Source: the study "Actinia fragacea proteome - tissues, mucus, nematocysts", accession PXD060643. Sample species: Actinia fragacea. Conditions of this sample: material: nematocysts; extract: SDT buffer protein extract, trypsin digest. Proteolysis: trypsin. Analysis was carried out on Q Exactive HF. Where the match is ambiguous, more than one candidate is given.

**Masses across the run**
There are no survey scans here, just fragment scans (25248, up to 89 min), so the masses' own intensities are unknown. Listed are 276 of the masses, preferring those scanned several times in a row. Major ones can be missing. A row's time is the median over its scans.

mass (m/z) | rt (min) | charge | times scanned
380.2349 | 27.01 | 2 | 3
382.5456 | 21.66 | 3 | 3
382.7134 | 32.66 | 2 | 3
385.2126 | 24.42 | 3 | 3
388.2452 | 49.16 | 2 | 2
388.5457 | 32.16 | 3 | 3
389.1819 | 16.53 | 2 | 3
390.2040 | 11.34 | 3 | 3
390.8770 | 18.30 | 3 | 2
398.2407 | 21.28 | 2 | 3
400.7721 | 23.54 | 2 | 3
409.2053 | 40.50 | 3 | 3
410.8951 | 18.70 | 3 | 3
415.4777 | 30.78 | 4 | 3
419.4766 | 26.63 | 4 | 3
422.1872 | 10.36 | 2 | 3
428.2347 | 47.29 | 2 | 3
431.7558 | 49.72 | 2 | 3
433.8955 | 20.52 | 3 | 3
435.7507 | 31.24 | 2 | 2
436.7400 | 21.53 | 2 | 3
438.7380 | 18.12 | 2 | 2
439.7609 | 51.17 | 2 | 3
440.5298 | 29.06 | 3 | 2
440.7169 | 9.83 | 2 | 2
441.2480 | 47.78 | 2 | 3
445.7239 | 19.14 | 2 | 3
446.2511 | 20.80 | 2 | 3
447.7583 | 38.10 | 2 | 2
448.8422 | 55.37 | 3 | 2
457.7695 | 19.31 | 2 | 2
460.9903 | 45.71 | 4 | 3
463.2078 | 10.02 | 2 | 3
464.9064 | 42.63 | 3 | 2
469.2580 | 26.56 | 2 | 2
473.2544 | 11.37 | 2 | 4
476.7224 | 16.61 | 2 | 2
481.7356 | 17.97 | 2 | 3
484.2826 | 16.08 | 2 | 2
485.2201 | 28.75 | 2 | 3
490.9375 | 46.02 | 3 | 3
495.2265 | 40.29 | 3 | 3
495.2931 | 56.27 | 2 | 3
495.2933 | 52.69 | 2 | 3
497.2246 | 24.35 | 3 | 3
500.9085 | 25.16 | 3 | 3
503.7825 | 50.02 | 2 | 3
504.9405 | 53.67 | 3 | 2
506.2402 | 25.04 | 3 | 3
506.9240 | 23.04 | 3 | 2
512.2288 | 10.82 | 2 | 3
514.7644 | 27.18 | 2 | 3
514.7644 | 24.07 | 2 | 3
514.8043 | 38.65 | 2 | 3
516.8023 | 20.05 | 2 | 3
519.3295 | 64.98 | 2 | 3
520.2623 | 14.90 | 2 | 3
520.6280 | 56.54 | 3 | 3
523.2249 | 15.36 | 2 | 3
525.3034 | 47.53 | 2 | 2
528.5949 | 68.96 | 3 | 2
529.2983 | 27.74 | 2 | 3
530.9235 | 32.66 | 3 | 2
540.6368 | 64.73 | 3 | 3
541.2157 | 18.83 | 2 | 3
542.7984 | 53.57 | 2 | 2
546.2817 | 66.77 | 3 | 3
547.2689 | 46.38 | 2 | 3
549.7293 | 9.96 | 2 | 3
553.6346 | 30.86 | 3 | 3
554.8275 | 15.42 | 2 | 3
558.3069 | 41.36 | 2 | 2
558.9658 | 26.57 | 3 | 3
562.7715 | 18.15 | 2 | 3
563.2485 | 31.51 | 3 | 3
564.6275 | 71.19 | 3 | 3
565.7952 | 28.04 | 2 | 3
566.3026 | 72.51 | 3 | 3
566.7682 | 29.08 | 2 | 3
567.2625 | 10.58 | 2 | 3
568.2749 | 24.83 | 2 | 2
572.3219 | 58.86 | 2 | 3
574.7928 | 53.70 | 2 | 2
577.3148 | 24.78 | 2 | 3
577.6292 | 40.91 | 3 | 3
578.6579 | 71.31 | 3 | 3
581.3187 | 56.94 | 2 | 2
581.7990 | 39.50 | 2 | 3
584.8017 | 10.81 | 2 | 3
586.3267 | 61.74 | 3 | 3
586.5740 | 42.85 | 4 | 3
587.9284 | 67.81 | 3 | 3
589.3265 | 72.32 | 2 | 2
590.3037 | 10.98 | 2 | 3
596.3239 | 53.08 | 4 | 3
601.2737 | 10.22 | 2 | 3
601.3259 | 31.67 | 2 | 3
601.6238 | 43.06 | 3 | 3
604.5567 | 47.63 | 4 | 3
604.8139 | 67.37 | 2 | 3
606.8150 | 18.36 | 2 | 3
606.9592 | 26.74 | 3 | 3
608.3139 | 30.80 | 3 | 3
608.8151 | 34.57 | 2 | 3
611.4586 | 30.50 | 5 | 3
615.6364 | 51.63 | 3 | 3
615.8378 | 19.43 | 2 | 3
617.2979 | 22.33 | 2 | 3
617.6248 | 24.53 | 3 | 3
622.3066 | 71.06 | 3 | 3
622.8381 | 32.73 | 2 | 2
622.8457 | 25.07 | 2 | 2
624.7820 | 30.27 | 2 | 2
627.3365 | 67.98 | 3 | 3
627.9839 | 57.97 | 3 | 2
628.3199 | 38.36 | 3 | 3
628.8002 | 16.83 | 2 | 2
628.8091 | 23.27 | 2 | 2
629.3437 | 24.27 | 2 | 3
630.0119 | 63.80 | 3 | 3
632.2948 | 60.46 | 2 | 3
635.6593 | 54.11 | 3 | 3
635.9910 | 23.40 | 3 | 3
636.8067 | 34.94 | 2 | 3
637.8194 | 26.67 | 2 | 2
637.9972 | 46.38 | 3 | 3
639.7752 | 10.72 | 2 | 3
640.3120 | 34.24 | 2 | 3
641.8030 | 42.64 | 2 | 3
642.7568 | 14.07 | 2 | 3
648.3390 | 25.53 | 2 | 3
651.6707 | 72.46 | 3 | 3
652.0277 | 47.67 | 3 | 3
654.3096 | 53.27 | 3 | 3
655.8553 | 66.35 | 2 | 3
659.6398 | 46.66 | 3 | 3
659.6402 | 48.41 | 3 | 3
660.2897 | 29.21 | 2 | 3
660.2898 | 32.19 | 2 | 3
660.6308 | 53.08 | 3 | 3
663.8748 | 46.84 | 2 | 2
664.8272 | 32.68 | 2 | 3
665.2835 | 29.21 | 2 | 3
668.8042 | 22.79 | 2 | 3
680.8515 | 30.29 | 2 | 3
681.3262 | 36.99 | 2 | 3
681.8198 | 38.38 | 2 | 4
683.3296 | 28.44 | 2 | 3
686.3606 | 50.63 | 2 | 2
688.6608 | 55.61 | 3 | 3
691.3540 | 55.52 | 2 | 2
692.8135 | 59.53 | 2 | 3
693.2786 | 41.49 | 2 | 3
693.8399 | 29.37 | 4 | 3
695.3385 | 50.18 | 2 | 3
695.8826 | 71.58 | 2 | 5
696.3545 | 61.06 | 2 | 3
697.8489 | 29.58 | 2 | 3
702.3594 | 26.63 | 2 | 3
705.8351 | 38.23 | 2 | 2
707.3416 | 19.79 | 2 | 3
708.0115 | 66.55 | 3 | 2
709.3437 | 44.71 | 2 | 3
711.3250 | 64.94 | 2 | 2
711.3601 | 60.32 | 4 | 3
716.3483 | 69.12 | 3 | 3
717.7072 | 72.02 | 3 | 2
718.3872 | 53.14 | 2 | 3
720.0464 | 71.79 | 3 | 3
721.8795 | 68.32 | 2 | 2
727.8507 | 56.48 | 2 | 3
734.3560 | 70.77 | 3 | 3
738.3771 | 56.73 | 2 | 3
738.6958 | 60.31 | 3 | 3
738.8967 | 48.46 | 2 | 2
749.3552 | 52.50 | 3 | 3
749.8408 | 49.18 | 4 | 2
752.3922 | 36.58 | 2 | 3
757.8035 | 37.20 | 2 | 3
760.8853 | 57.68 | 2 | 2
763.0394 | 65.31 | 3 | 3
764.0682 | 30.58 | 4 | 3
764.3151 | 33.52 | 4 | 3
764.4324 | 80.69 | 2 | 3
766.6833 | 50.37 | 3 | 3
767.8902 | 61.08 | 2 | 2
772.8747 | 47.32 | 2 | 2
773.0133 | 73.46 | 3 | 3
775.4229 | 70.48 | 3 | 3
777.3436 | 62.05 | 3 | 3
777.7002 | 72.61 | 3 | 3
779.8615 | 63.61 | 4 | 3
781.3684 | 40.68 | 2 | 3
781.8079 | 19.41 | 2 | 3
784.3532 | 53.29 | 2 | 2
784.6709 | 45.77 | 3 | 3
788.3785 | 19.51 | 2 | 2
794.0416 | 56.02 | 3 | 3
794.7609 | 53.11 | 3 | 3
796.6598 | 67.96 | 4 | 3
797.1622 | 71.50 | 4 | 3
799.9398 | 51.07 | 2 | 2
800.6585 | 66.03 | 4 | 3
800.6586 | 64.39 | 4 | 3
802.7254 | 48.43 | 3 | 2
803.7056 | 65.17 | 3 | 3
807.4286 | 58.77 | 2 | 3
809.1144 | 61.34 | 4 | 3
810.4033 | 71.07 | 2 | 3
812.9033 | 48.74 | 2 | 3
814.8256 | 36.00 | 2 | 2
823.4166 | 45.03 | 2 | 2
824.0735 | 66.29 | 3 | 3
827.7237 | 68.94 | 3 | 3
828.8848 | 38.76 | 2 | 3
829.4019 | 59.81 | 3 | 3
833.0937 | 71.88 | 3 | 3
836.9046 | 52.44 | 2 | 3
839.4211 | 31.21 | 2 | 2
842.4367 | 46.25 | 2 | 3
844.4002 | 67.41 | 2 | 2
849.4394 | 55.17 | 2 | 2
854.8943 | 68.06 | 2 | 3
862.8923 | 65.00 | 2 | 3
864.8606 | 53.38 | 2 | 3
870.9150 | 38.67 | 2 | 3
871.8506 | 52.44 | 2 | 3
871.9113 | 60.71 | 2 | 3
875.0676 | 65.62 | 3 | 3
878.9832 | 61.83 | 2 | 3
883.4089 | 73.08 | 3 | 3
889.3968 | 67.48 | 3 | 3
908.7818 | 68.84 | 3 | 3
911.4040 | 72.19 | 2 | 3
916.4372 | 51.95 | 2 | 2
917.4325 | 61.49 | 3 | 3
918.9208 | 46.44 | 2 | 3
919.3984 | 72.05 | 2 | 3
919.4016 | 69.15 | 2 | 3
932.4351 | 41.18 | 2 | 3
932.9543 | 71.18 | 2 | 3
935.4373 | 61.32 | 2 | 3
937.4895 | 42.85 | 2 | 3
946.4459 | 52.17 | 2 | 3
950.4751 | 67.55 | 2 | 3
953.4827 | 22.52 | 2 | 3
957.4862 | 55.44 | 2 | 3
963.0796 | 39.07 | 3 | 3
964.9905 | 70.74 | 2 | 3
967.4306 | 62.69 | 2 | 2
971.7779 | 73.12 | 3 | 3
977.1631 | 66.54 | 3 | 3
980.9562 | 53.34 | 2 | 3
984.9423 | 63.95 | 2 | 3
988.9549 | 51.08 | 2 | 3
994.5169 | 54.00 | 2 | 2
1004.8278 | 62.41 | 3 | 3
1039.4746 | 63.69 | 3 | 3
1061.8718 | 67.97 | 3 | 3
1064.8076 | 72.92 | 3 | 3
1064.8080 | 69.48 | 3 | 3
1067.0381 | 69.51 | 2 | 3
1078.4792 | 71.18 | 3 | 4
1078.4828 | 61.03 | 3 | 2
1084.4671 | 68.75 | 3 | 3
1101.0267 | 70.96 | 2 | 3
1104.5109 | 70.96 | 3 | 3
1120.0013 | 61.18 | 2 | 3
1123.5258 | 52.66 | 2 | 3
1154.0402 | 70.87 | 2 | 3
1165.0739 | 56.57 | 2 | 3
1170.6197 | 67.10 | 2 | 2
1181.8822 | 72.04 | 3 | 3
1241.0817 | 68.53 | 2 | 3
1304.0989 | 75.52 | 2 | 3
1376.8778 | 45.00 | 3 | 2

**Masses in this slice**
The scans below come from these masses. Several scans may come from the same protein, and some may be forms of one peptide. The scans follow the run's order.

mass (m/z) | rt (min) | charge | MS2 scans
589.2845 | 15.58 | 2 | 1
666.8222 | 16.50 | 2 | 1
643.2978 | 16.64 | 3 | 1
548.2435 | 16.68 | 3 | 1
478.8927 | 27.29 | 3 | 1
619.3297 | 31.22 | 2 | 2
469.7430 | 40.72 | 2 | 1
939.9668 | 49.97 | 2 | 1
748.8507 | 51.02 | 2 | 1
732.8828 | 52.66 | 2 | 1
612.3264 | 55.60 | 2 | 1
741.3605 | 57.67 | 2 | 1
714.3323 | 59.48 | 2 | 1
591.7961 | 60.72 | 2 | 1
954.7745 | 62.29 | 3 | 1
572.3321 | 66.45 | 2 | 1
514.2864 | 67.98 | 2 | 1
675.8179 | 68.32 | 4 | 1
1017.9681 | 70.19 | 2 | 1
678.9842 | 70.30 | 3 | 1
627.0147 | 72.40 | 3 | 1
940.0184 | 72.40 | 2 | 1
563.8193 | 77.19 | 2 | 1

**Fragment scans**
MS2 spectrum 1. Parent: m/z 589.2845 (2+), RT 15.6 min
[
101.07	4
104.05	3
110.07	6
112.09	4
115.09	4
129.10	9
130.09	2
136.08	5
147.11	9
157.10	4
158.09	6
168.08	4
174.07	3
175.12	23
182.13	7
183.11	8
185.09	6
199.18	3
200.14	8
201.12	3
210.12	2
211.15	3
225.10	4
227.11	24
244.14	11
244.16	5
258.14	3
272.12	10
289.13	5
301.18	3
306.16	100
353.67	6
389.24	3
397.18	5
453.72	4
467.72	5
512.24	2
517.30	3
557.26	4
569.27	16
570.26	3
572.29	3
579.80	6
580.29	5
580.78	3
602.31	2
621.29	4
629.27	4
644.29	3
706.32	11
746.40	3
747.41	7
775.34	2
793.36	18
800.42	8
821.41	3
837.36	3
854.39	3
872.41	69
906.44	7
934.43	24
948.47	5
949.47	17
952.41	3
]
Fragment ions: 175.12 (y1 +R), 306.16 (y2 +M), 621.29 (y5 +SID), 837.36 (y7 +SE), 934.43 (y8 +P), 467.72 (y8 2+), 244.14 (b2 +SR), 557.26 (b5 +PSE), 644.29 (b6 +S), 872.41 (b8 +ID), 158.09 (y1-NH3), 289.13 (y2-NH3), 227.11 (b2-NH3), 854.39 (b8-H2O), 580.78 (precursor-NH3 2+), 157.10 (int. PS-CO), 183.11 (int. SI-H2O), 185.09 (int. PS), 201.12 (int. SI), 104.05 (Imm-M), 112.09 (Imm-R-NH3)
Interpretation: SRPSESIDMR, very strong, 99%

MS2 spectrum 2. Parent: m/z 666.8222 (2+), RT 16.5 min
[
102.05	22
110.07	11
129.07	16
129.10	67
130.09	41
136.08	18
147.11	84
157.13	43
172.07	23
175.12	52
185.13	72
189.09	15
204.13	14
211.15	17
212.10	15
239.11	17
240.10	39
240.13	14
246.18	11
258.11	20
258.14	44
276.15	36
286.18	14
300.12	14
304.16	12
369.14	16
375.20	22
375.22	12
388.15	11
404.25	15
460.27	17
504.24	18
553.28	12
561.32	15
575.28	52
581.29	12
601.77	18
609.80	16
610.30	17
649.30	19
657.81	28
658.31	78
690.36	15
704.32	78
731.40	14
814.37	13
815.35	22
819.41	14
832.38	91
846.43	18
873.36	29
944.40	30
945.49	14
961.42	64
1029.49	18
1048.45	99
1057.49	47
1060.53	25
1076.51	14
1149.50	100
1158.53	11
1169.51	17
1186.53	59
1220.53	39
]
Fragment ions: 147.11 (y1 +K), 276.15 (y2 +E), 460.27 (y4 +AL), 731.40 (y6 +RD), 846.43 (y7 +D), 945.49 (y8 +V), 1060.53 (y9 +D), 581.29 (y10 2+ +T), 609.80 (y11 2+ +G), 172.07 (b2 +NG), 388.15 (b4 +TD), 873.36 (b8), 944.40 (b9 +A), 1057.49 (b10 +L), 1186.53 (b11 +E), 129.10 (y1-H2O), 130.09 (y1-NH3), 258.14 (y2-H2O), 1169.51 (b11-NH3), 1029.49 (a10), 1158.53 (a11), 657.81 (precursor-H2O 2+), 658.31 (precursor-NH3 2+), 102.05 (Imm-E), 610.30 (y11 2+ 13C)
Interpretation: NGTDVDRDALEK, very strong, 99%

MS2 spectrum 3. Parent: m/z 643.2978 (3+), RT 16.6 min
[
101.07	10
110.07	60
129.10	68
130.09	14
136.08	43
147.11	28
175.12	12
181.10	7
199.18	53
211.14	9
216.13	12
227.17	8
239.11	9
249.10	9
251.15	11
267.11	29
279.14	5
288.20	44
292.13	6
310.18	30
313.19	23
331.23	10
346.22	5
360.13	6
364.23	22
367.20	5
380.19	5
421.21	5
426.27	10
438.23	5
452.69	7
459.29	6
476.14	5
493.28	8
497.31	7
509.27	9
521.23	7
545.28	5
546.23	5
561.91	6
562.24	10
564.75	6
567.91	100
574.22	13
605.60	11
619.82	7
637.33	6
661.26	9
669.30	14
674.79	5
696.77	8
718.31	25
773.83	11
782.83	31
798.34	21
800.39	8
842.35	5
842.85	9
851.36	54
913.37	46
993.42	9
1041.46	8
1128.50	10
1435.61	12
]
Fragment ions: 147.11 (y1 +K), 310.18 (y2 +Y), 438.23 (y3 +Q), 509.27 (y4 +A), 669.30 (y5 +C(cam)), 798.34 (y6 +E), 913.37 (y7 +D), 1041.46 (y8 +K), 521.23 (y8 2+), 1128.50 (y9 +S), 564.75 (y9 2+), 674.79 (y11 2+ +GY), 1435.61 (y12 +S), 718.31 (y12 2+), 782.83 (y13 2+ +E), 851.36 (y14 2+ +H), 567.91 (y14 3+), 605.60 (y15 3+ +I), 227.17 (b2 +II), 364.23 (b3 +H), 493.28 (b4 +E), 637.33 (b6 +SG), 800.39 (b7 +Y), 129.10 (y1-H2O), 130.09 (y1-NH3), 421.21 (y3-NH3), 773.83 (y13-H2O 2+), 842.35 (y14-H2O 2+), 842.85 (y14-NH3 2+), 346.22 (b3-H2O), 199.18 (a2), 216.13 (int. SK), 239.11 (int. HE-CO), 249.10 (int. HE-H2O), 251.15 (int. IH), 267.11 (int. HE), 292.13 (int. QY), 360.13 (int. C(cam)AQ), 380.19 (int. IHE), 476.14 (int. DEC(cam)A), 101.07 (Imm-Q), 110.07 (Imm-H), 136.08 (Imm-Y)
Interpretation: IIHESGYSKDEC(cam)AQYK, very strong, 99%

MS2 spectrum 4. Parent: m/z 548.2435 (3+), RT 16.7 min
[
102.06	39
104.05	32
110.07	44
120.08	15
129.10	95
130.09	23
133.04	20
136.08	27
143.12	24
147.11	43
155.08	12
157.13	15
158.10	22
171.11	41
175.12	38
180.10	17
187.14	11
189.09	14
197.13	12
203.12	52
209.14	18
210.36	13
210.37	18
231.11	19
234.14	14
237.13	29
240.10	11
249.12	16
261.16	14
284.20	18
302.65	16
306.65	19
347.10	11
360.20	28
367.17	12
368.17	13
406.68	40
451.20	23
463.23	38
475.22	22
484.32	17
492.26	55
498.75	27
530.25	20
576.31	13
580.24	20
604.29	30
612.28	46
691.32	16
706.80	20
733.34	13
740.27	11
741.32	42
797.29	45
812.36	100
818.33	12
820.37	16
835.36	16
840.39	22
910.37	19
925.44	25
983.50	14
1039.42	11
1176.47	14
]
Fragment ions: 147.11 (y1 +K), 234.14 (y2 +S), 451.20 (y4 +GC(cam)), 580.24 (y5 +E), 740.27 (y6 +C(cam)), 797.29 (y7 +G), 910.37 (y8 +L), 1039.42 (y9 +E), 1176.47 (y10 +H), 706.80 (y12 2+ +HV), 231.11 (b2 +MV), 368.17 (b3 +H), 604.29 (b5 +VH), 302.65 (b5 2+), 733.34 (b6 +E), 367.17 (b6 2+), 129.10 (y1-H2O), 130.09 (y1-NH3), 203.12 (a2), 576.31 (a5), 347.10 (int. GC(cam)E), 102.06 (Imm-E), 104.05 (Imm-M), 110.07 (Imm-H), 133.04 (Imm-C(cam))
Interpretation: MVHVHELGC(cam)EGC(cam)SK, very strong, 99%

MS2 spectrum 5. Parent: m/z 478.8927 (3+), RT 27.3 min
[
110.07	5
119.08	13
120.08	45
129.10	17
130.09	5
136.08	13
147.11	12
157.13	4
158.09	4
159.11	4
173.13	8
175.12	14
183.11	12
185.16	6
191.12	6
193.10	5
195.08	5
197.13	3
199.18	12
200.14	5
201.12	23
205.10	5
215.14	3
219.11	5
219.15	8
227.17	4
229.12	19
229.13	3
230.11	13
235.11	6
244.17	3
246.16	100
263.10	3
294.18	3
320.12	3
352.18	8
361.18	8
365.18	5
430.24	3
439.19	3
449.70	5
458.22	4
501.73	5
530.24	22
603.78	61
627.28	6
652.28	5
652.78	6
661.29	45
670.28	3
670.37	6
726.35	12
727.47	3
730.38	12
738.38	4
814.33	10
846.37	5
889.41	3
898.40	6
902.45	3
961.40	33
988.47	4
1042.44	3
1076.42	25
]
Fragment ions: 175.12 (y1 +R), 246.16 (y2 +A), 361.18 (y3 +D), 352.18 (y6 2+ +RAD), 458.22 (y8 2+ +PD), 501.73 (y9 2+ +S), 530.24 (y10 2+ +G), 603.78 (y11 2+ +F), 661.29 (y12 2+ +D), 229.12 (b2 +ID), 158.09 (y1-NH3), 229.13 (y2-NH3), 898.40 (y8-NH3), 449.70 (y8-NH3 2+), 1042.44 (y10-NH3), 652.28 (y12-H2O 2+), 201.12 (a2), 205.10 (int. FG), 235.11 (int. DF-CO), 263.10 (int. DF), 320.12 (int. DFG), 670.28 (int. PDRADD), 120.08 (Imm-F), 652.78 (y12-H2O 2+ 13C)
Interpretation: IDFGSPDRADDAR, very strong, 99%

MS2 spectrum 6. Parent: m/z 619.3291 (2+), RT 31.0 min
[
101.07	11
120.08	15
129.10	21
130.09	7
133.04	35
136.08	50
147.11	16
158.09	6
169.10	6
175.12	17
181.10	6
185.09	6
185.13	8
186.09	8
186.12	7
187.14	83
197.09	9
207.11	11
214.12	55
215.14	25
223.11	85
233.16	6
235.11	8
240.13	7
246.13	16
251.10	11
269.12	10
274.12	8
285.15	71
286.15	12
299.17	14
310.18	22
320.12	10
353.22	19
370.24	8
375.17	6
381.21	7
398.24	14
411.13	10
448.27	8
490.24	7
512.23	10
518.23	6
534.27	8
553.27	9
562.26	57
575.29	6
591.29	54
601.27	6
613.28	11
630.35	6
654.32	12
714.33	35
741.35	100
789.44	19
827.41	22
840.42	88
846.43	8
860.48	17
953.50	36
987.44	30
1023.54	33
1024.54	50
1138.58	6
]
Fragment ions: 175.12 (y1 +R), 553.27 (y4 +YQS), 654.32 (y5 +T), 741.35 (y6 +S), 840.42 (y7 +V), 953.50 (y8 +L), 1024.54 (y9 +A), 1138.58 (y10 +N), 214.12 (b2 +VN), 285.15 (b3 +A), 398.24 (b4 +L), 158.09 (y1-NH3), 197.09 (b2-NH3), 381.21 (b4-NH3), 186.12 (a2), 370.24 (a4), 299.17 (int. NAL), 101.07 (Imm-Q), 136.08 (Imm-Y)
Interpretation: VNALVSTYQSR, very strong, 99%
Looks chimeric with: SYC(cam)LTTSDYK (2+), giving 147.11 (y1), 251.10 (b2), 310.18 (y2), 411.13 (b3), 512.23 (y4), 613.28 (y5), 714.33 (y6), 827.41 (y7), 987.44 (y8)

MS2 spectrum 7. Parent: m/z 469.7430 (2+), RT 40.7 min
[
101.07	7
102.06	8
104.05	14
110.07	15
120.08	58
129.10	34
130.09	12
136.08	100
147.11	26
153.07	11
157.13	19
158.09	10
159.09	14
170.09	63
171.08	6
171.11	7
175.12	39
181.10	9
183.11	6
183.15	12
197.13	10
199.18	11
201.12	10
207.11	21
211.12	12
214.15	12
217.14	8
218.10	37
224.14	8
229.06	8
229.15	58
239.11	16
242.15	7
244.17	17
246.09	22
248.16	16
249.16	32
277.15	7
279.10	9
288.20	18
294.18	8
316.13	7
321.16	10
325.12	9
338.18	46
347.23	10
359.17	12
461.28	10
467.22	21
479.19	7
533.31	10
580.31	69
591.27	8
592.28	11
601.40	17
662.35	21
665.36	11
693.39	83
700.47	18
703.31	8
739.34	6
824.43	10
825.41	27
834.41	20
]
Fragment ions: 175.12 (y1 +R), 338.18 (y2 +Y), 467.22 (y3 +E), 580.31 (y4 +L), 693.39 (y5 +L), 824.43 (y6 +M), 246.09 (b2 +NM), 359.17 (b3 +L), 158.09 (y1-NH3), 321.16 (y2-NH3), 229.06 (b2-NH3), 218.10 (a2), 102.06 (Imm-E), 104.05 (Imm-M), 136.08 (Imm-Y)
Interpretation: NMLLEYR, very strong, 99%

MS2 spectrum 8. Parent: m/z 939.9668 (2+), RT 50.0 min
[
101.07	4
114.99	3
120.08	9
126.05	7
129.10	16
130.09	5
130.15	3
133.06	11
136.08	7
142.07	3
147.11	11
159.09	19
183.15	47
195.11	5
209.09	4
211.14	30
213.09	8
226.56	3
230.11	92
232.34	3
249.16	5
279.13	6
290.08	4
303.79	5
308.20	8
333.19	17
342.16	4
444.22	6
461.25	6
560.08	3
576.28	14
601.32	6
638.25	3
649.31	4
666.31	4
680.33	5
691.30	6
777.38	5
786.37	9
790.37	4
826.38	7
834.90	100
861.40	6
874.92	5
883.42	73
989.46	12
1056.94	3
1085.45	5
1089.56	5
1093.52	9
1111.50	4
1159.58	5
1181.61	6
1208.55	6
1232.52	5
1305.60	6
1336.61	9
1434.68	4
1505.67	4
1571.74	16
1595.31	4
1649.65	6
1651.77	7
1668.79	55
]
Fragment ions: 147.11 (y1 +K), 333.19 (y2 +W), 461.25 (y3 +Q), 576.28 (y4 +D), 691.30 (y5 +D), 790.37 (y6 +V), 861.40 (y7 +A), 989.46 (y9 +GA), 1159.58 (y11 +GI), 1571.74 (y15), 786.37 (y15 2+), 1668.79 (y16 +P), 834.90 (y16 2+), 883.42 (y17 2+ +P), 211.14 (b2 +LP), 308.20 (b3 +P), 777.38 (b8), 1089.56 (b12), 129.10 (y1-H2O), 130.09 (y1-NH3), 444.22 (y3-NH3), 1651.77 (y16-NH3), 826.38 (y16-NH3 2+), 874.92 (y17-NH3 2+), 183.15 (a2), 195.11 (int. PP), 101.07 (Imm-Q), 159.09 (Imm-W)
Interpretation: LPPPNNSGIGAAVDDQWK, very strong, 99%

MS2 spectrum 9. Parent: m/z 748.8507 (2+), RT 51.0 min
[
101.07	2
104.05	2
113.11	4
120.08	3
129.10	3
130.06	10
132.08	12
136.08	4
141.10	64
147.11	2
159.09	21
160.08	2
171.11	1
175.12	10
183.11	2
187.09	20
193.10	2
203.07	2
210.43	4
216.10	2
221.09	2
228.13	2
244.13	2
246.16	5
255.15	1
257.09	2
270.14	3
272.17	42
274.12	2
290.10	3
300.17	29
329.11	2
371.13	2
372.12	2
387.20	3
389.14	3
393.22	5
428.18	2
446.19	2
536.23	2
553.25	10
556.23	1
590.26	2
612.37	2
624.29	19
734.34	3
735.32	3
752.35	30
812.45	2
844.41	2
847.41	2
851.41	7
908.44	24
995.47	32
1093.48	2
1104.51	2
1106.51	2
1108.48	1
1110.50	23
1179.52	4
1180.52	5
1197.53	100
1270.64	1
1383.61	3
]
Fragment ions: 175.12 (y1 +R), 246.16 (y2 +A), 393.22 (y3 +F), 553.25 (y4 +C(cam)), 624.29 (y5 +A), 752.35 (y6 +Q), 851.41 (y7 +V), 908.44 (y8 +G), 995.47 (y9 +S), 1110.50 (y10 +D), 1197.53 (y11 +S), 1383.61 (y12 +W), 300.17 (b2 +LW), 387.20 (b3 +S), 536.23 (y4-NH3), 735.32 (y6-NH3), 1093.48 (y10-NH3), 1179.52 (y11-H2O), 590.26 (y11-H2O 2+), 272.17 (a2), 203.07 (int. SD), 228.13 (int. VQ), 244.13 (int. SGV), 274.12 (int. WS), 290.10 (int. SDS), 371.13 (int. WSD-H2O), 389.14 (int. WSD), 101.07 (Imm-Q), 120.08 (Imm-F), 159.09 (Imm-W), 1180.52 (y11-H2O 13C)
Interpretation: LWSDSGVQAC(cam)FAR, very strong, 99%

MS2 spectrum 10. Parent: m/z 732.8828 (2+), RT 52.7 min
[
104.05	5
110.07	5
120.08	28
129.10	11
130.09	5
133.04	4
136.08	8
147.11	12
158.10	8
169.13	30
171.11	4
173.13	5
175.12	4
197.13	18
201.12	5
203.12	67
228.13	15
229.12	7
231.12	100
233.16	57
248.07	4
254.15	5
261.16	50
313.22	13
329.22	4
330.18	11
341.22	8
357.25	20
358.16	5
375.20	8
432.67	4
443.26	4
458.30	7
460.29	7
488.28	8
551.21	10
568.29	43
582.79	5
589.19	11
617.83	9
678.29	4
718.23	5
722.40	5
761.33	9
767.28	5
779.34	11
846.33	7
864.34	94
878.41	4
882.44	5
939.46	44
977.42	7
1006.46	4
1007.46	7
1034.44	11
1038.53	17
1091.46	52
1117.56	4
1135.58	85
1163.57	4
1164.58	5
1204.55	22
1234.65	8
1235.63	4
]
Fragment ions: 147.11 (y1 +K), 357.25 (y3 +PL), 458.30 (y4 +T), 722.40 (y6 +TY), 882.44 (y7 +C(cam)), 939.46 (y8 +G), 1038.53 (y9 +V), 1135.58 (y10 +P), 568.29 (y10 2+), 1234.65 (y11 +V), 617.83 (y11 2+), 231.12 (b2 +MV), 330.18 (b3 +V), 1007.46 (b9), 129.10 (y1-H2O), 130.09 (y1-NH3), 1117.56 (y10-H2O), 203.12 (a2), 169.13 (int. VP-CO), 197.13 (int. VP), 254.15 (int. PVG), 678.29 (int. PVGC(cam)TY), 104.05 (Imm-M), 133.04 (Imm-C(cam)), 136.08 (Imm-Y)
Interpretation: MVVPVGC(cam)TYTPLK, very strong, 99%
Looks chimeric with: LFIGGLPSEC(cam)DEK (2+), giving 261.16 (b2), 488.28 (b5), 551.21 (y4), 767.28 (y6), 864.34 (y7), 977.42 (y8), 1034.44 (y9), 1091.46 (y10), 1204.55 (y11)

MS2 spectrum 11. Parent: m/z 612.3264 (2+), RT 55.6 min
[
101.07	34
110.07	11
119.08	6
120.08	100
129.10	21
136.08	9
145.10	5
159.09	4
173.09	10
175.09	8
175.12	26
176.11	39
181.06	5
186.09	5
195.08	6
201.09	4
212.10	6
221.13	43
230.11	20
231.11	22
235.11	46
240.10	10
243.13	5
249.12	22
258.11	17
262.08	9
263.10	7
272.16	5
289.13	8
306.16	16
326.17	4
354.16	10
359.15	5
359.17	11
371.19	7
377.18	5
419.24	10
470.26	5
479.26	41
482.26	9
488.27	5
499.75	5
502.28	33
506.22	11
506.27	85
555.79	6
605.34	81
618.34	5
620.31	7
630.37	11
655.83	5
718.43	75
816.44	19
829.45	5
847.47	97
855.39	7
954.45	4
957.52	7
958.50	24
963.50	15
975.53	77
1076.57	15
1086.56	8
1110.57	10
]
Fragment ions: 175.12 (y1 +R), 306.16 (y2 +M), 419.24 (y3 +I), 506.27 (y4 +S), 605.34 (y5 +V), 718.43 (y6 +L), 847.47 (y7 +E), 975.53 (y8 +Q), 488.27 (y8 2+), 1076.57 (y9 +T), 249.12 (b2 +FT), 377.18 (b3 +Q), 506.22 (b4 +E), 289.13 (y2-NH3), 829.45 (y7-H2O), 957.52 (y8-H2O), 958.50 (y8-NH3), 479.26 (y8-H2O 2+), 231.11 (b2-H2O), 359.17 (b3-H2O), 221.13 (a2), 212.10 (int. TQ-H2O), 230.11 (int. TQ), 240.10 (int. QE-H2O), 243.13 (int. EL), 258.11 (int. QE), 371.19 (int. QEL), 470.26 (int. QELV), 101.07 (Imm-Q), 120.08 (Imm-F)
Interpretation: FTQELVSIMR, very strong, 99%

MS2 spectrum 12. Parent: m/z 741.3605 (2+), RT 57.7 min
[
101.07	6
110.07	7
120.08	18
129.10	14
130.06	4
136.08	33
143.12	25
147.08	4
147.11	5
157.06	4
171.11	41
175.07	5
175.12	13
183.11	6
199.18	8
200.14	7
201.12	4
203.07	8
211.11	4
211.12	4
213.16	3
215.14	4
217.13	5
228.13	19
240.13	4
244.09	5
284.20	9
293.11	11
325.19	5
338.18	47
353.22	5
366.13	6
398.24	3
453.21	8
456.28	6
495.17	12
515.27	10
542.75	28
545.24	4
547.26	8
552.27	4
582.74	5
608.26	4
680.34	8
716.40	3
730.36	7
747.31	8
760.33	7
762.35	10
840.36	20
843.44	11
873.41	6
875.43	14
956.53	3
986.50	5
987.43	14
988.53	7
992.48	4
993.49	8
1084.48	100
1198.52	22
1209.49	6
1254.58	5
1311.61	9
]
Fragment ions: 175.12 (y1 +R), 338.18 (y2 +Y), 453.21 (y3 +D), 552.27 (y4 +V), 680.34 (y5 +Q), 840.36 (y6 +C(cam)), 987.43 (y7 +F), 1084.48 (y8 +P), 542.75 (y8 2+), 1198.52 (y9 +N), 1311.61 (y10 +L), 171.11 (b2 +AV), 284.20 (b3 +L), 398.24 (b4 +N), 143.12 (a2), 200.14 (int. LN-CO), 213.16 (int. VL), 228.13 (int. LN), 325.19 (int. LNP), 747.31 (int. PFC(cam)QVD), 101.07 (Imm-Q), 120.08 (Imm-F), 136.08 (Imm-Y)
Interpretation: AVLNPFC(cam)QVDYR, very strong, 99%

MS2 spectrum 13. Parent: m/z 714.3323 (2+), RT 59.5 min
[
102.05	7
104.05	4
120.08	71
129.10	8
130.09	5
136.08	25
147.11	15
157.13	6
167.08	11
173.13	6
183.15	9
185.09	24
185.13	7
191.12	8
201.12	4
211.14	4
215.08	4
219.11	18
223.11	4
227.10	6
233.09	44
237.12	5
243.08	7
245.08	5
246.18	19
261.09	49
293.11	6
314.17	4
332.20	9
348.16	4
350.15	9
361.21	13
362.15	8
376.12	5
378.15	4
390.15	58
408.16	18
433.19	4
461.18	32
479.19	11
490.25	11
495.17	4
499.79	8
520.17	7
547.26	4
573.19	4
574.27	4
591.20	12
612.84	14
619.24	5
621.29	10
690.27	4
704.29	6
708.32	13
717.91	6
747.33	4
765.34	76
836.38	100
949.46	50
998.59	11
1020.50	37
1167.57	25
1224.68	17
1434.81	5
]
Fragment ions: 147.11 (y1 +K), 246.18 (y2 +V), 361.21 (y3 +D), 490.25 (y4 +E), 621.29 (y5 +M), 708.32 (y6 +S), 765.34 (y7 +G), 836.38 (y8 +A), 949.46 (y9 +L), 1020.50 (y10 +A), 1167.57 (y11 +F), 261.09 (b2 +EM), 408.16 (b3 +F), 479.19 (b4 +A), 129.10 (y1-H2O), 130.09 (y1-NH3), 747.33 (y7-H2O), 243.08 (b2-H2O), 390.15 (b3-H2O), 461.18 (b4-H2O), 574.27 (b5-H2O), 102.05 (a1), 233.09 (a2), 157.13 (int. AL-CO), 185.13 (int. AL), 191.12 (int. FA-CO), 219.11 (int. FA), 245.08 (int. ED), 332.20 (int. FAL), 350.15 (int. MFA), 376.12 (int. MED), 104.05 (Imm-M), 120.08 (Imm-F)
Interpretation: EMFALAGSMEDVK, very strong, 99%

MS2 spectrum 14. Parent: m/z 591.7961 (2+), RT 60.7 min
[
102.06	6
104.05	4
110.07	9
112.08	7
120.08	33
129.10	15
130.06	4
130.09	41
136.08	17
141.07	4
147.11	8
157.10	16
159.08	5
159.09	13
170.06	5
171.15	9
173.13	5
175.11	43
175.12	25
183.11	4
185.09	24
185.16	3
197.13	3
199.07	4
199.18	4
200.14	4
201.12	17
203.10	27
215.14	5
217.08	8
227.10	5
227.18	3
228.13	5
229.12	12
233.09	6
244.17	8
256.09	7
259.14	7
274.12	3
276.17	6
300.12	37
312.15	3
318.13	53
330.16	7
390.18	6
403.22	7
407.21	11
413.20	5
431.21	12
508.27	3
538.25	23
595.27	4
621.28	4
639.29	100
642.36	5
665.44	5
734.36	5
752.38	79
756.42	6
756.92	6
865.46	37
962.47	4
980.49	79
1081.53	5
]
Fragment ions: 175.12 (y1 +R), 276.17 (y2 +T), 407.21 (y3 +M), 538.25 (y4 +M), 639.29 (y5 +T), 752.38 (y6 +L), 865.46 (y7 +L), 980.49 (y8 +D), 1081.53 (y9 +T), 203.10 (b2 +TT), 318.13 (b3 +D), 431.21 (b4 +L), 259.14 (y2-NH3), 390.18 (y3-NH3), 621.28 (y5-H2O), 734.36 (y6-H2O), 962.47 (y8-H2O), 185.09 (b2-H2O), 300.12 (b3-H2O), 413.20 (b4-H2O), 175.11 (a2), 403.22 (a4), 197.13 (int. LT-H2O), 199.07 (int. TD-H2O), 199.18 (int. LL-CO), 201.12 (int. DL-CO), 215.14 (int. LT), 217.08 (int. TD), 227.18 (int. LL), 229.12 (int. DL), 233.09 (int. TM), 312.15 (int. TDL-H2O), 330.16 (int. TDL), 104.05 (Imm-M)
Interpretation: TTDLLTMMTR, very strong, 99%

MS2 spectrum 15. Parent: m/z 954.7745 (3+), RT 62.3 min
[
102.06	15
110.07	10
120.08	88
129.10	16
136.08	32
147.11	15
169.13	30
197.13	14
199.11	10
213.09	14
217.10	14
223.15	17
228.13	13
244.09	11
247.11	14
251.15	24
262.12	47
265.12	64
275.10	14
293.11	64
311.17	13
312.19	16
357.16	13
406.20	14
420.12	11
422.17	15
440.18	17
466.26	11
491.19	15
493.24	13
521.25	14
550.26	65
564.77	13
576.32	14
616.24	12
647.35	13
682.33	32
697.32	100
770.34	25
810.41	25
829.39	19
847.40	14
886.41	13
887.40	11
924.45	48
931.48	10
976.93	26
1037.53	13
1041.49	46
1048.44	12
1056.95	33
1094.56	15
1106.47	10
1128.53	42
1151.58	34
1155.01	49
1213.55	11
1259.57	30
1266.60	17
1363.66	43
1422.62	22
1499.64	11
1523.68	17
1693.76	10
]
Fragment ions: 406.20 (y4), 493.24 (y5 +S), 550.26 (y6 +G), 697.32 (y7 +F), 810.41 (y8 +I), 924.45 (y9 +N), 1037.53 (y10 +L), 1094.56 (y11 +G), 1151.58 (y12 +G), 1266.60 (y13 +D), 1363.66 (y14 +P), 682.33 (y14 2+), 199.11 (b2 +TP), 312.19 (b3 +I), 829.39 (b8), 886.41 (b9 +G), 1213.55 (b12 +PTE), 1499.64 (b15 +GDN), 466.26 (b5-H2O), 228.13 (int. GGL), 102.06 (Imm-E), 120.08 (Imm-F)
Interpretation: TPITATEDGPTEGDNPDGGLNIFGSGSSR, very strong, 99%

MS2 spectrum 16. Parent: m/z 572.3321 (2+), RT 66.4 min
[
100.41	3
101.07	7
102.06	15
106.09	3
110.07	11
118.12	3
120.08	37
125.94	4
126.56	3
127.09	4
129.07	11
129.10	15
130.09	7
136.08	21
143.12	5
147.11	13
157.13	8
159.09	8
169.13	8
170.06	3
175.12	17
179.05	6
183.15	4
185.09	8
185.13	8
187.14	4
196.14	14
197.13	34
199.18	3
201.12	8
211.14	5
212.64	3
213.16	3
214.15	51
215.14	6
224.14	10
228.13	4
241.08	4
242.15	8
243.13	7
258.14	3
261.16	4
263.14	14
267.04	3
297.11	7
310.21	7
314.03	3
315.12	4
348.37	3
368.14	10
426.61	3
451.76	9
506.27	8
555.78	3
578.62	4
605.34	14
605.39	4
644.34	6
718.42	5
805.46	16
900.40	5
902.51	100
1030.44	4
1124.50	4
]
Fragment ions: 175.12 (y1 +R), 506.27 (y4 +SML), 605.34 (y5 +V), 718.42 (y6 +I), 805.46 (y7 +S), 902.51 (y8 +P), 451.76 (y8 2+), 242.15 (b2 +QI), 224.14 (b2-H2O), 101.07 (a1), 214.15 (a2)
Interpretation: QIPSIVSMLR, very strong, 99%

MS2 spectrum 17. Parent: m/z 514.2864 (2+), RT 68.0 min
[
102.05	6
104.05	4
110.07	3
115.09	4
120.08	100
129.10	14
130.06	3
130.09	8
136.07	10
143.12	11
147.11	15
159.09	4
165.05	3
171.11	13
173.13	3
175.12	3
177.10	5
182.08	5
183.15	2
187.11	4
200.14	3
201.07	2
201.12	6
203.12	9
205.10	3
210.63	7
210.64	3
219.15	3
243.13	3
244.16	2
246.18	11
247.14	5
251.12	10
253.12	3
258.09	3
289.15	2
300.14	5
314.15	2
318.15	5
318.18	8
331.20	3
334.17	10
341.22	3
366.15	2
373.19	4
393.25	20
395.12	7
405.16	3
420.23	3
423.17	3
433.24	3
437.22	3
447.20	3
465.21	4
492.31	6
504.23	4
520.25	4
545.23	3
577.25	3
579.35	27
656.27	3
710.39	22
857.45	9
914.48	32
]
Fragment ions: 147.11 (y1 +K), 246.18 (y2 +V), 393.25 (y3 +F), 492.31 (y4 +V), 579.35 (y5 +S), 710.39 (y6 +M), 857.45 (y7 +F), 914.48 (y8 +G), 171.11 (b2 +LG), 318.18 (b3 +F), 129.10 (y1-H2O), 130.09 (y1-NH3), 420.23 (y7-H2O 2+), 143.12 (a2), 177.10 (int. GF-CO), 187.11 (int. SV), 205.10 (int. GF), 219.15 (int. VF-CO), 247.14 (int. VF), 300.14 (int. MSV-H2O), 318.15 (int. MSV), 334.17 (int. SVF), 366.15 (int. FMS), 423.17 (int. GFMS), 433.24 (int. SVFV), 465.21 (int. FMSV), 104.05 (Imm-M), 120.08 (Imm-F)
Interpretation: LGFMSVFVK, very strong, 99%

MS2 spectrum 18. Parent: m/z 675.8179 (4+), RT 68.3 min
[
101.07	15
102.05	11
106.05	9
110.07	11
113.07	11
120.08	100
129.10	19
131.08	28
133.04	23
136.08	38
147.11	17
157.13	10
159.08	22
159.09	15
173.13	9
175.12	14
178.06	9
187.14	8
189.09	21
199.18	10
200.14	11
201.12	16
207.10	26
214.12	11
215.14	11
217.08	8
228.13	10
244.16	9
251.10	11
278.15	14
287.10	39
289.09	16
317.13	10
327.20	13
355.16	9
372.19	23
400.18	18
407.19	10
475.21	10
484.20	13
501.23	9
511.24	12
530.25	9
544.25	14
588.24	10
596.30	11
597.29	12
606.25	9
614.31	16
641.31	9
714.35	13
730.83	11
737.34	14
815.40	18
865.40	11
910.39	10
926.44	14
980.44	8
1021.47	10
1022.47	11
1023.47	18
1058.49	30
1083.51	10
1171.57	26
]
Fragment ions: 147.11 (y1 +K), 278.15 (y2 +M), 407.19 (y3 +E), 544.25 (y4 +H), 714.35 (y6 +GL), 815.40 (y7 +T), 1058.49 (y9 +DQ), 1171.57 (y10 +L), 159.08 (b2 +AS), 910.39 (b9), 1023.47 (b10 +I), 129.10 (y1-H2O), 926.44 (y8-NH3), 641.31 (y11-H2O 2+), 131.08 (a2), 101.07 (Imm-Q), 102.05 (Imm-E), 110.07 (Imm-H), 120.08 (Imm-F), 133.04 (Imm-C(cam))
Interpretation: ASDN(deam)GHVIDIFAC(cam)QLDQTGLHEMK, strong, 90%

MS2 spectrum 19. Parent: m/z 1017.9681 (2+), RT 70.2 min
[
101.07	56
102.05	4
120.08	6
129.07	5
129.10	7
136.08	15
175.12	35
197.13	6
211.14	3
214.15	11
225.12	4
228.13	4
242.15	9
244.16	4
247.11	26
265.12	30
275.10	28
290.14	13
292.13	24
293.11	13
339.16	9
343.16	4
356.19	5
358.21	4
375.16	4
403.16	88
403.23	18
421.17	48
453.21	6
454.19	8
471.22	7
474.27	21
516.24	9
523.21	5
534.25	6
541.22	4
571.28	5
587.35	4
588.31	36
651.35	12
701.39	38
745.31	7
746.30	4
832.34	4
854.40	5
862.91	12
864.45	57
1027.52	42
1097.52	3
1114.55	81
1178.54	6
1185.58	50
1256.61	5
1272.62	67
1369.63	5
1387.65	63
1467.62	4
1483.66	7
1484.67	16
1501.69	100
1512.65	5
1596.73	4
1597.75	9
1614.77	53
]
Fragment ions: 175.12 (y1 +R), 290.14 (y2 +D), 403.23 (y3 +L), 474.27 (y4 +A), 588.31 (y5 +N), 701.39 (y6 +L), 864.45 (y7 +Y), 1027.52 (y8 +Y), 1114.55 (y9 +S), 1185.58 (y10 +A), 1272.62 (y11 +S), 1387.65 (y12 +D), 1501.69 (y13 +N), 1614.77 (y14 +L), 293.11 (b2 +EY), 421.17 (b3 +Q), 534.25 (b4 +L), 571.28 (y5-NH3), 1097.52 (y9-NH3), 1369.63 (y12-H2O), 1484.67 (y13-NH3), 1597.75 (y14-NH3), 862.91 (y15-H2O 2+), 275.10 (b2-H2O), 403.16 (b3-H2O), 516.24 (b4-H2O), 745.31 (b6-H2O), 746.30 (b6-NH3), 832.34 (b7-H2O), 102.05 (a1), 265.12 (a2), 214.15 (int. QL-CO), 228.13 (int. LN), 242.15 (int. QL), 292.13 (int. YQ), 343.16 (int. LND), 356.19 (int. QLN), 471.22 (int. QLND), 101.07 (Imm-Q), 136.08 (Imm-Y)
Interpretation: EYQLNDSASYYLNALDR, strong, 90%

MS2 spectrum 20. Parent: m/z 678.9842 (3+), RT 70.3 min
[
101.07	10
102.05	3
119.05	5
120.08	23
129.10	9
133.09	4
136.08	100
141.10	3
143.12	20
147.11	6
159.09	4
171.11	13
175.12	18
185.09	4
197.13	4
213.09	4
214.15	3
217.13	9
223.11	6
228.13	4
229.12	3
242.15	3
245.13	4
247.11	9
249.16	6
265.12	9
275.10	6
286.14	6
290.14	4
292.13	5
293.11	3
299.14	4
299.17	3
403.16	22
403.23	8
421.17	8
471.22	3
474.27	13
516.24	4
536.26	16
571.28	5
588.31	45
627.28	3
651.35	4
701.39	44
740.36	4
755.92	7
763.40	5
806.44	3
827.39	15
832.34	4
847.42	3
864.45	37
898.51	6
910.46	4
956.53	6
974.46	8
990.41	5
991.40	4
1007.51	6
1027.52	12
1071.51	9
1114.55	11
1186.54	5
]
The same neutral mass as scan 19, in a different charge state and at about the same time. Recurring here: scan 19's y2, y3, y4, y5, y6, y7, y8 and y9.
Fragment ions: 175.12 (y1 +R), 290.14 (y2 +D), 403.23 (y3 +L), 474.27 (y4 +A), 588.31 (y5 +N), 701.39 (y6 +L), 864.45 (y7 +Y), 1027.52 (y8 +Y), 1114.55 (y9 +S), 293.11 (b2 +EY), 421.17 (b3 +Q), 571.28 (y5-NH3), 847.42 (y7-NH3), 275.10 (b2-H2O), 403.16 (b3-H2O), 516.24 (b4-H2O), 832.34 (b7-H2O), 990.41 (b9-H2O), 991.40 (b9-NH3), 102.05 (a1), 265.12 (a2), 214.15 (int. QL-CO), 228.13 (int. LN), 229.12 (int. LD), 242.15 (int. QL), 292.13 (int. YQ), 299.17 (int. LNA), 471.22 (int. QLND), 101.07 (Imm-Q), 136.08 (Imm-Y)
Interpretation: EYQLNDSASYYLNALDR, very strong, 99%

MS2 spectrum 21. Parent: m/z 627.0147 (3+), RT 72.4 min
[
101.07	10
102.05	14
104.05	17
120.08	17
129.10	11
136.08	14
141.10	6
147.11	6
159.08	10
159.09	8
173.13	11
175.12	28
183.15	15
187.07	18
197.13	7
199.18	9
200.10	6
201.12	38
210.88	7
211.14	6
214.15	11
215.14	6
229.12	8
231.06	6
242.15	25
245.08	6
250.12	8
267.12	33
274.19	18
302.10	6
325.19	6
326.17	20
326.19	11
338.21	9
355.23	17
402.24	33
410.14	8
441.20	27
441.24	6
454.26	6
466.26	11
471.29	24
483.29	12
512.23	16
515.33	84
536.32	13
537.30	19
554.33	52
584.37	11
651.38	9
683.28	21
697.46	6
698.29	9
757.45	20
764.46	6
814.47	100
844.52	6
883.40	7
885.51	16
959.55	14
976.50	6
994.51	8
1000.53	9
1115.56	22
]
Fragment ions: 175.12 (y1 +R), 274.19 (y2 +V), 402.24 (y3 +Q), 515.33 (y4 +L), 757.45 (y6 +EI), 814.47 (y7 +G), 885.51 (y8 +A), 1000.53 (y9 +D), 1115.56 (y10 +D), 242.15 (b2 +QL), 355.23 (b3 +I), 483.29 (b4 +Q), 554.33 (b5 +A), 651.38 (b6 +P), 764.46 (b7 +I), 994.51 (b9 +DD), 338.21 (b3-NH3), 466.26 (b4-NH3), 536.32 (b5-H2O), 537.30 (b5-NH3), 976.50 (b9-H2O), 101.07 (a1), 214.15 (a2), 159.08 (int. DA-CO), 183.15 (int. PI-CO), 187.07 (int. DA), 200.10 (int. QA), 201.12 (int. ID-CO), 211.14 (int. PI), 229.12 (int. ID), 231.06 (int. DD), 302.10 (int. DDA), 326.17 (int. PID), 441.20 (int. PIDD), 512.23 (int. PIDDA), 102.05 (Imm-E)
Interpretation: QLIQAPIDDAGEILQVR, very strong, 99%

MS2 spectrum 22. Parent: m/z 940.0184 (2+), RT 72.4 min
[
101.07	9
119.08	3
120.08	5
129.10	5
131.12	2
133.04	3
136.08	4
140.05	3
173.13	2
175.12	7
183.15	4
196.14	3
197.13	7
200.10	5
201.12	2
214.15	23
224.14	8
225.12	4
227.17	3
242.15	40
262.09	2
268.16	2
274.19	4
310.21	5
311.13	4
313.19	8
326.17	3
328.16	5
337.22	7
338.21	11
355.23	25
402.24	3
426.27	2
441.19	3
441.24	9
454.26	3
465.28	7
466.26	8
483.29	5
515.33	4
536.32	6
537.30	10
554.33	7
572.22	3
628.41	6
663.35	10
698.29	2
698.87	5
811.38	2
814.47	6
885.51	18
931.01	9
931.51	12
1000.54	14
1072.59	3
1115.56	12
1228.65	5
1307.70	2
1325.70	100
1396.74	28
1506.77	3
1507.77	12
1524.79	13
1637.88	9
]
Same neutral mass as scan 21, in a different charge state and at about the same time. The peaks in common include that scan's y1, y2, y3, y4, y7, y8, y9 and y10.
Fragment ions: 175.12 (y1 +R), 274.19 (y2 +V), 402.24 (y3 +Q), 515.33 (y4 +L), 628.41 (y5 +I), 814.47 (y7 +GE), 885.51 (y8 +A), 1000.54 (y9 +D), 1115.56 (y10 +D), 1228.65 (y11 +I), 1325.70 (y12 +P), 663.35 (y12 2+), 1396.74 (y13 +A), 698.87 (y13 2+), 1524.79 (y14 +Q), 1637.88 (y15 +I), 242.15 (b2 +QL), 355.23 (b3 +I), 483.29 (b4 +Q), 554.33 (b5 +A), 1506.77 (y14-H2O), 1507.77 (y14-NH3), 224.14 (b2-H2O), 225.12 (b2-NH3), 337.22 (b3-H2O), 338.21 (b3-NH3), 465.28 (b4-H2O), 466.26 (b4-NH3), 536.32 (b5-H2O), 537.30 (b5-NH3), 101.07 (a1), 214.15 (a2), 931.01 (precursor-H2O 2+), 200.10 (int. QA), 227.17 (int. LI), 313.19 (int. IQA), 326.17 (int. PID), 426.27 (int. LIQA), 441.19 (int. PIDD), 931.51 (precursor-H2O 2+ 13C)
Interpretation: QLIQAPIDDAGEILQVR, very strong, 99%

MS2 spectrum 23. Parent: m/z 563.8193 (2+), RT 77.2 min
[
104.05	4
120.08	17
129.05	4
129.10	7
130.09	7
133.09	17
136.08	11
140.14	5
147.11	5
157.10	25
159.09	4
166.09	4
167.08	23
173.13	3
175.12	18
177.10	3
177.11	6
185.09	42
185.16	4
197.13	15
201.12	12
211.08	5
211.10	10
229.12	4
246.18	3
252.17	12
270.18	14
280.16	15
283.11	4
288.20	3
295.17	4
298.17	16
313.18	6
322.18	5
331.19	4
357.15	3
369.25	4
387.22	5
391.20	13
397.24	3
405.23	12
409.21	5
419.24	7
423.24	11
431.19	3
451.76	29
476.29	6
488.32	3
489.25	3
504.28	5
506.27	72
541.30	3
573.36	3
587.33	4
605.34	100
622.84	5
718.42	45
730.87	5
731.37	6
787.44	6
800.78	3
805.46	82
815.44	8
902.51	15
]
Relative to scan 16, the neutral mass is about 17.03 Da lighter. Shared peaks include that scan's y1, y4, y5, y6, y7, y8 and y8 2+.
Fragment ions: 175.12 (y1 +R), 288.20 (y2 +L), 419.24 (y3 +M), 506.27 (y4 +S), 605.34 (y5 +V), 718.42 (y6 +I), 805.46 (y7 +S), 902.51 (y8 +P), 451.76 (y8 2+), 322.18 (b3 +(pyro)-QIP), 409.21 (b4 +S), 489.25 (y4-NH3), 587.33 (y5-H2O), 787.44 (y7-H2O), 391.20 (b4-H2O), 504.28 (b5-H2O), 197.13 (a2), 157.10 (int. PS-CO), 167.08 (int. PS-H2O), 173.13 (int. SI-CO), 185.09 (int. PS), 201.12 (int. SI), 280.16 (int. IPS-H2O), 298.17 (int. IPS), 397.24 (int. PSIV), 104.05 (Imm-M)
Interpretation: (pyro)-QIPSIVSMLR, very strong, 99%

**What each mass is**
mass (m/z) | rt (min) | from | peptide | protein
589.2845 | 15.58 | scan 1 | SRPSESIDMR | Caspase-3-like isoform X1 (A0A6P8IR53)
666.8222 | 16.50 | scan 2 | NGTDVDRDALEK | Caspase-3-like isoform X1 (A0A6P8IR53)
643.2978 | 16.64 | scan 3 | IIHESGYSKDEC(cam)AQYK | Guanine nucleotide-binding protein G(I) subunit alpha (A0A6P8IXW1)
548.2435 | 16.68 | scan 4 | MVHVHELGC(cam)EGC(cam)SK | Protein transport protein SEC23 (A0A6P8I0K2)
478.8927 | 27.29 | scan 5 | IDFGSPDRADDAR | Guanine nucleotide-binding protein G(I) subunit alpha (A0A6P8IXW1)
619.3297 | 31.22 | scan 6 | VNALVSTYQSR | Caspase-3-like isoform X1 (A0A6P8IR53)
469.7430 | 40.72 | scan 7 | NMLLEYR | Cytochrome P450 3A4-like isoform X1 (A0A6P8IVU7)
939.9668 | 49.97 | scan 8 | LPPPNNSGIGAAVDDQWK | Cytochrome P450 3A4-like isoform X1 (A0A6P8IVU7)
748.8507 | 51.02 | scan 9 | LWSDSGVQAC(cam)FAR | Guanine nucleotide-binding protein G(I) subunit alpha (A0A6P8IXW1)
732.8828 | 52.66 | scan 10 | MVVPVGC(cam)TYTPLK | Protein transport protein SEC23 (A0A6P8I0K2)
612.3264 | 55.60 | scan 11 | FTQELVSIMR | Guanine nucleotide-binding protein G(I) subunit alpha (A0A6P8IXW1)
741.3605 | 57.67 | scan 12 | AVLNPFC(cam)QVDYR | Protein transport protein SEC23 (A0A6P8I0K2)
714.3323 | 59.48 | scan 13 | EMFALAGSMEDVK | Guanine nucleotide-binding protein G(I) subunit alpha (A0A6P8IXW1)
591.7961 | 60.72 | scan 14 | TTDLLTMMTR | Caspase-3-like isoform X1 (A0A6P8IR53)
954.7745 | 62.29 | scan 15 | TPITATEDGPTEGDNPDGGLNIFGSGSSR | Caspase-3-like isoform X1 (A0A6P8IR53)
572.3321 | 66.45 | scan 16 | QIPSIVSMLR | Caspase-3-like isoform X1 (A0A6P8IR53)
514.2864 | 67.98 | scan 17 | LGFMSVFVK | Dihydrolipoyllysine-residue succinyltransferase component of 2-oxoglutarate dehydrogenase complex, mitochondrial (A0A6P8ISU4)
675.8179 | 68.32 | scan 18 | ASDN(deam)GHVIDIFAC(cam)QLDQTGLHEMK | Protein transport protein SEC23 (A0A6P8I0K2)
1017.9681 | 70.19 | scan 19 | EYQLNDSASYYLNALDR | Guanine nucleotide-binding protein G(I) subunit alpha (A0A6P8IXW1)
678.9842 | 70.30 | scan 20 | EYQLNDSASYYLNALDR | Guanine nucleotide-binding protein G(I) subunit alpha (A0A6P8IXW1)
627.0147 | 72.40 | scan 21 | QLIQAPIDDAGEILQVR | Protein transport protein SEC23 (A0A6P8I0K2)
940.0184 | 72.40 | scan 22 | QLIQAPIDDAGEILQVR | Protein transport protein SEC23 (A0A6P8I0K2)
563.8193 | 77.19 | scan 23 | (pyro)-QIPSIVSMLR | Caspase-3-like isoform X1 (A0A6P8IR53)

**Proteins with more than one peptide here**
- Scans 1, 2, 6, 14, 15, 16 and 23: 6 peptides of Caspase-3-like isoform X1 (LOC116303938, A0A6P8IR53, Actinia tenebrosa). These scans cover residues 127-165, 198-209, 358-378 and 389-398 of its 411 residues.
- Scans 3, 5, 9, 11, 13, 19 and 20: 6 peptides of Guanine nucleotide-binding protein G(I) subunit alpha (LOC116305144, A0A6P8IXW1, Actinia tenebrosa). These scans cover residues 55-70, 93-128, 130-142 and 145-161 of its 354 residues.
- Scans 4, 10, 12, 18, 21 and 22: 5 peptides of Protein transport protein SEC23 (LOC116294867, A0A6P8I0K2, Actinia tenebrosa). These scans cover residues 34-46, 68-79, 173-186, 347-370 and 691-707 of its 774 residues.
- Scans 7 and 8: 2 peptides of Cytochrome P450 3A4-like isoform X1 (LOC116305462, A0A6P8IVU7, Actinia tenebrosa). These scans cover residues 54-60 and 105-122 of its 482 residues.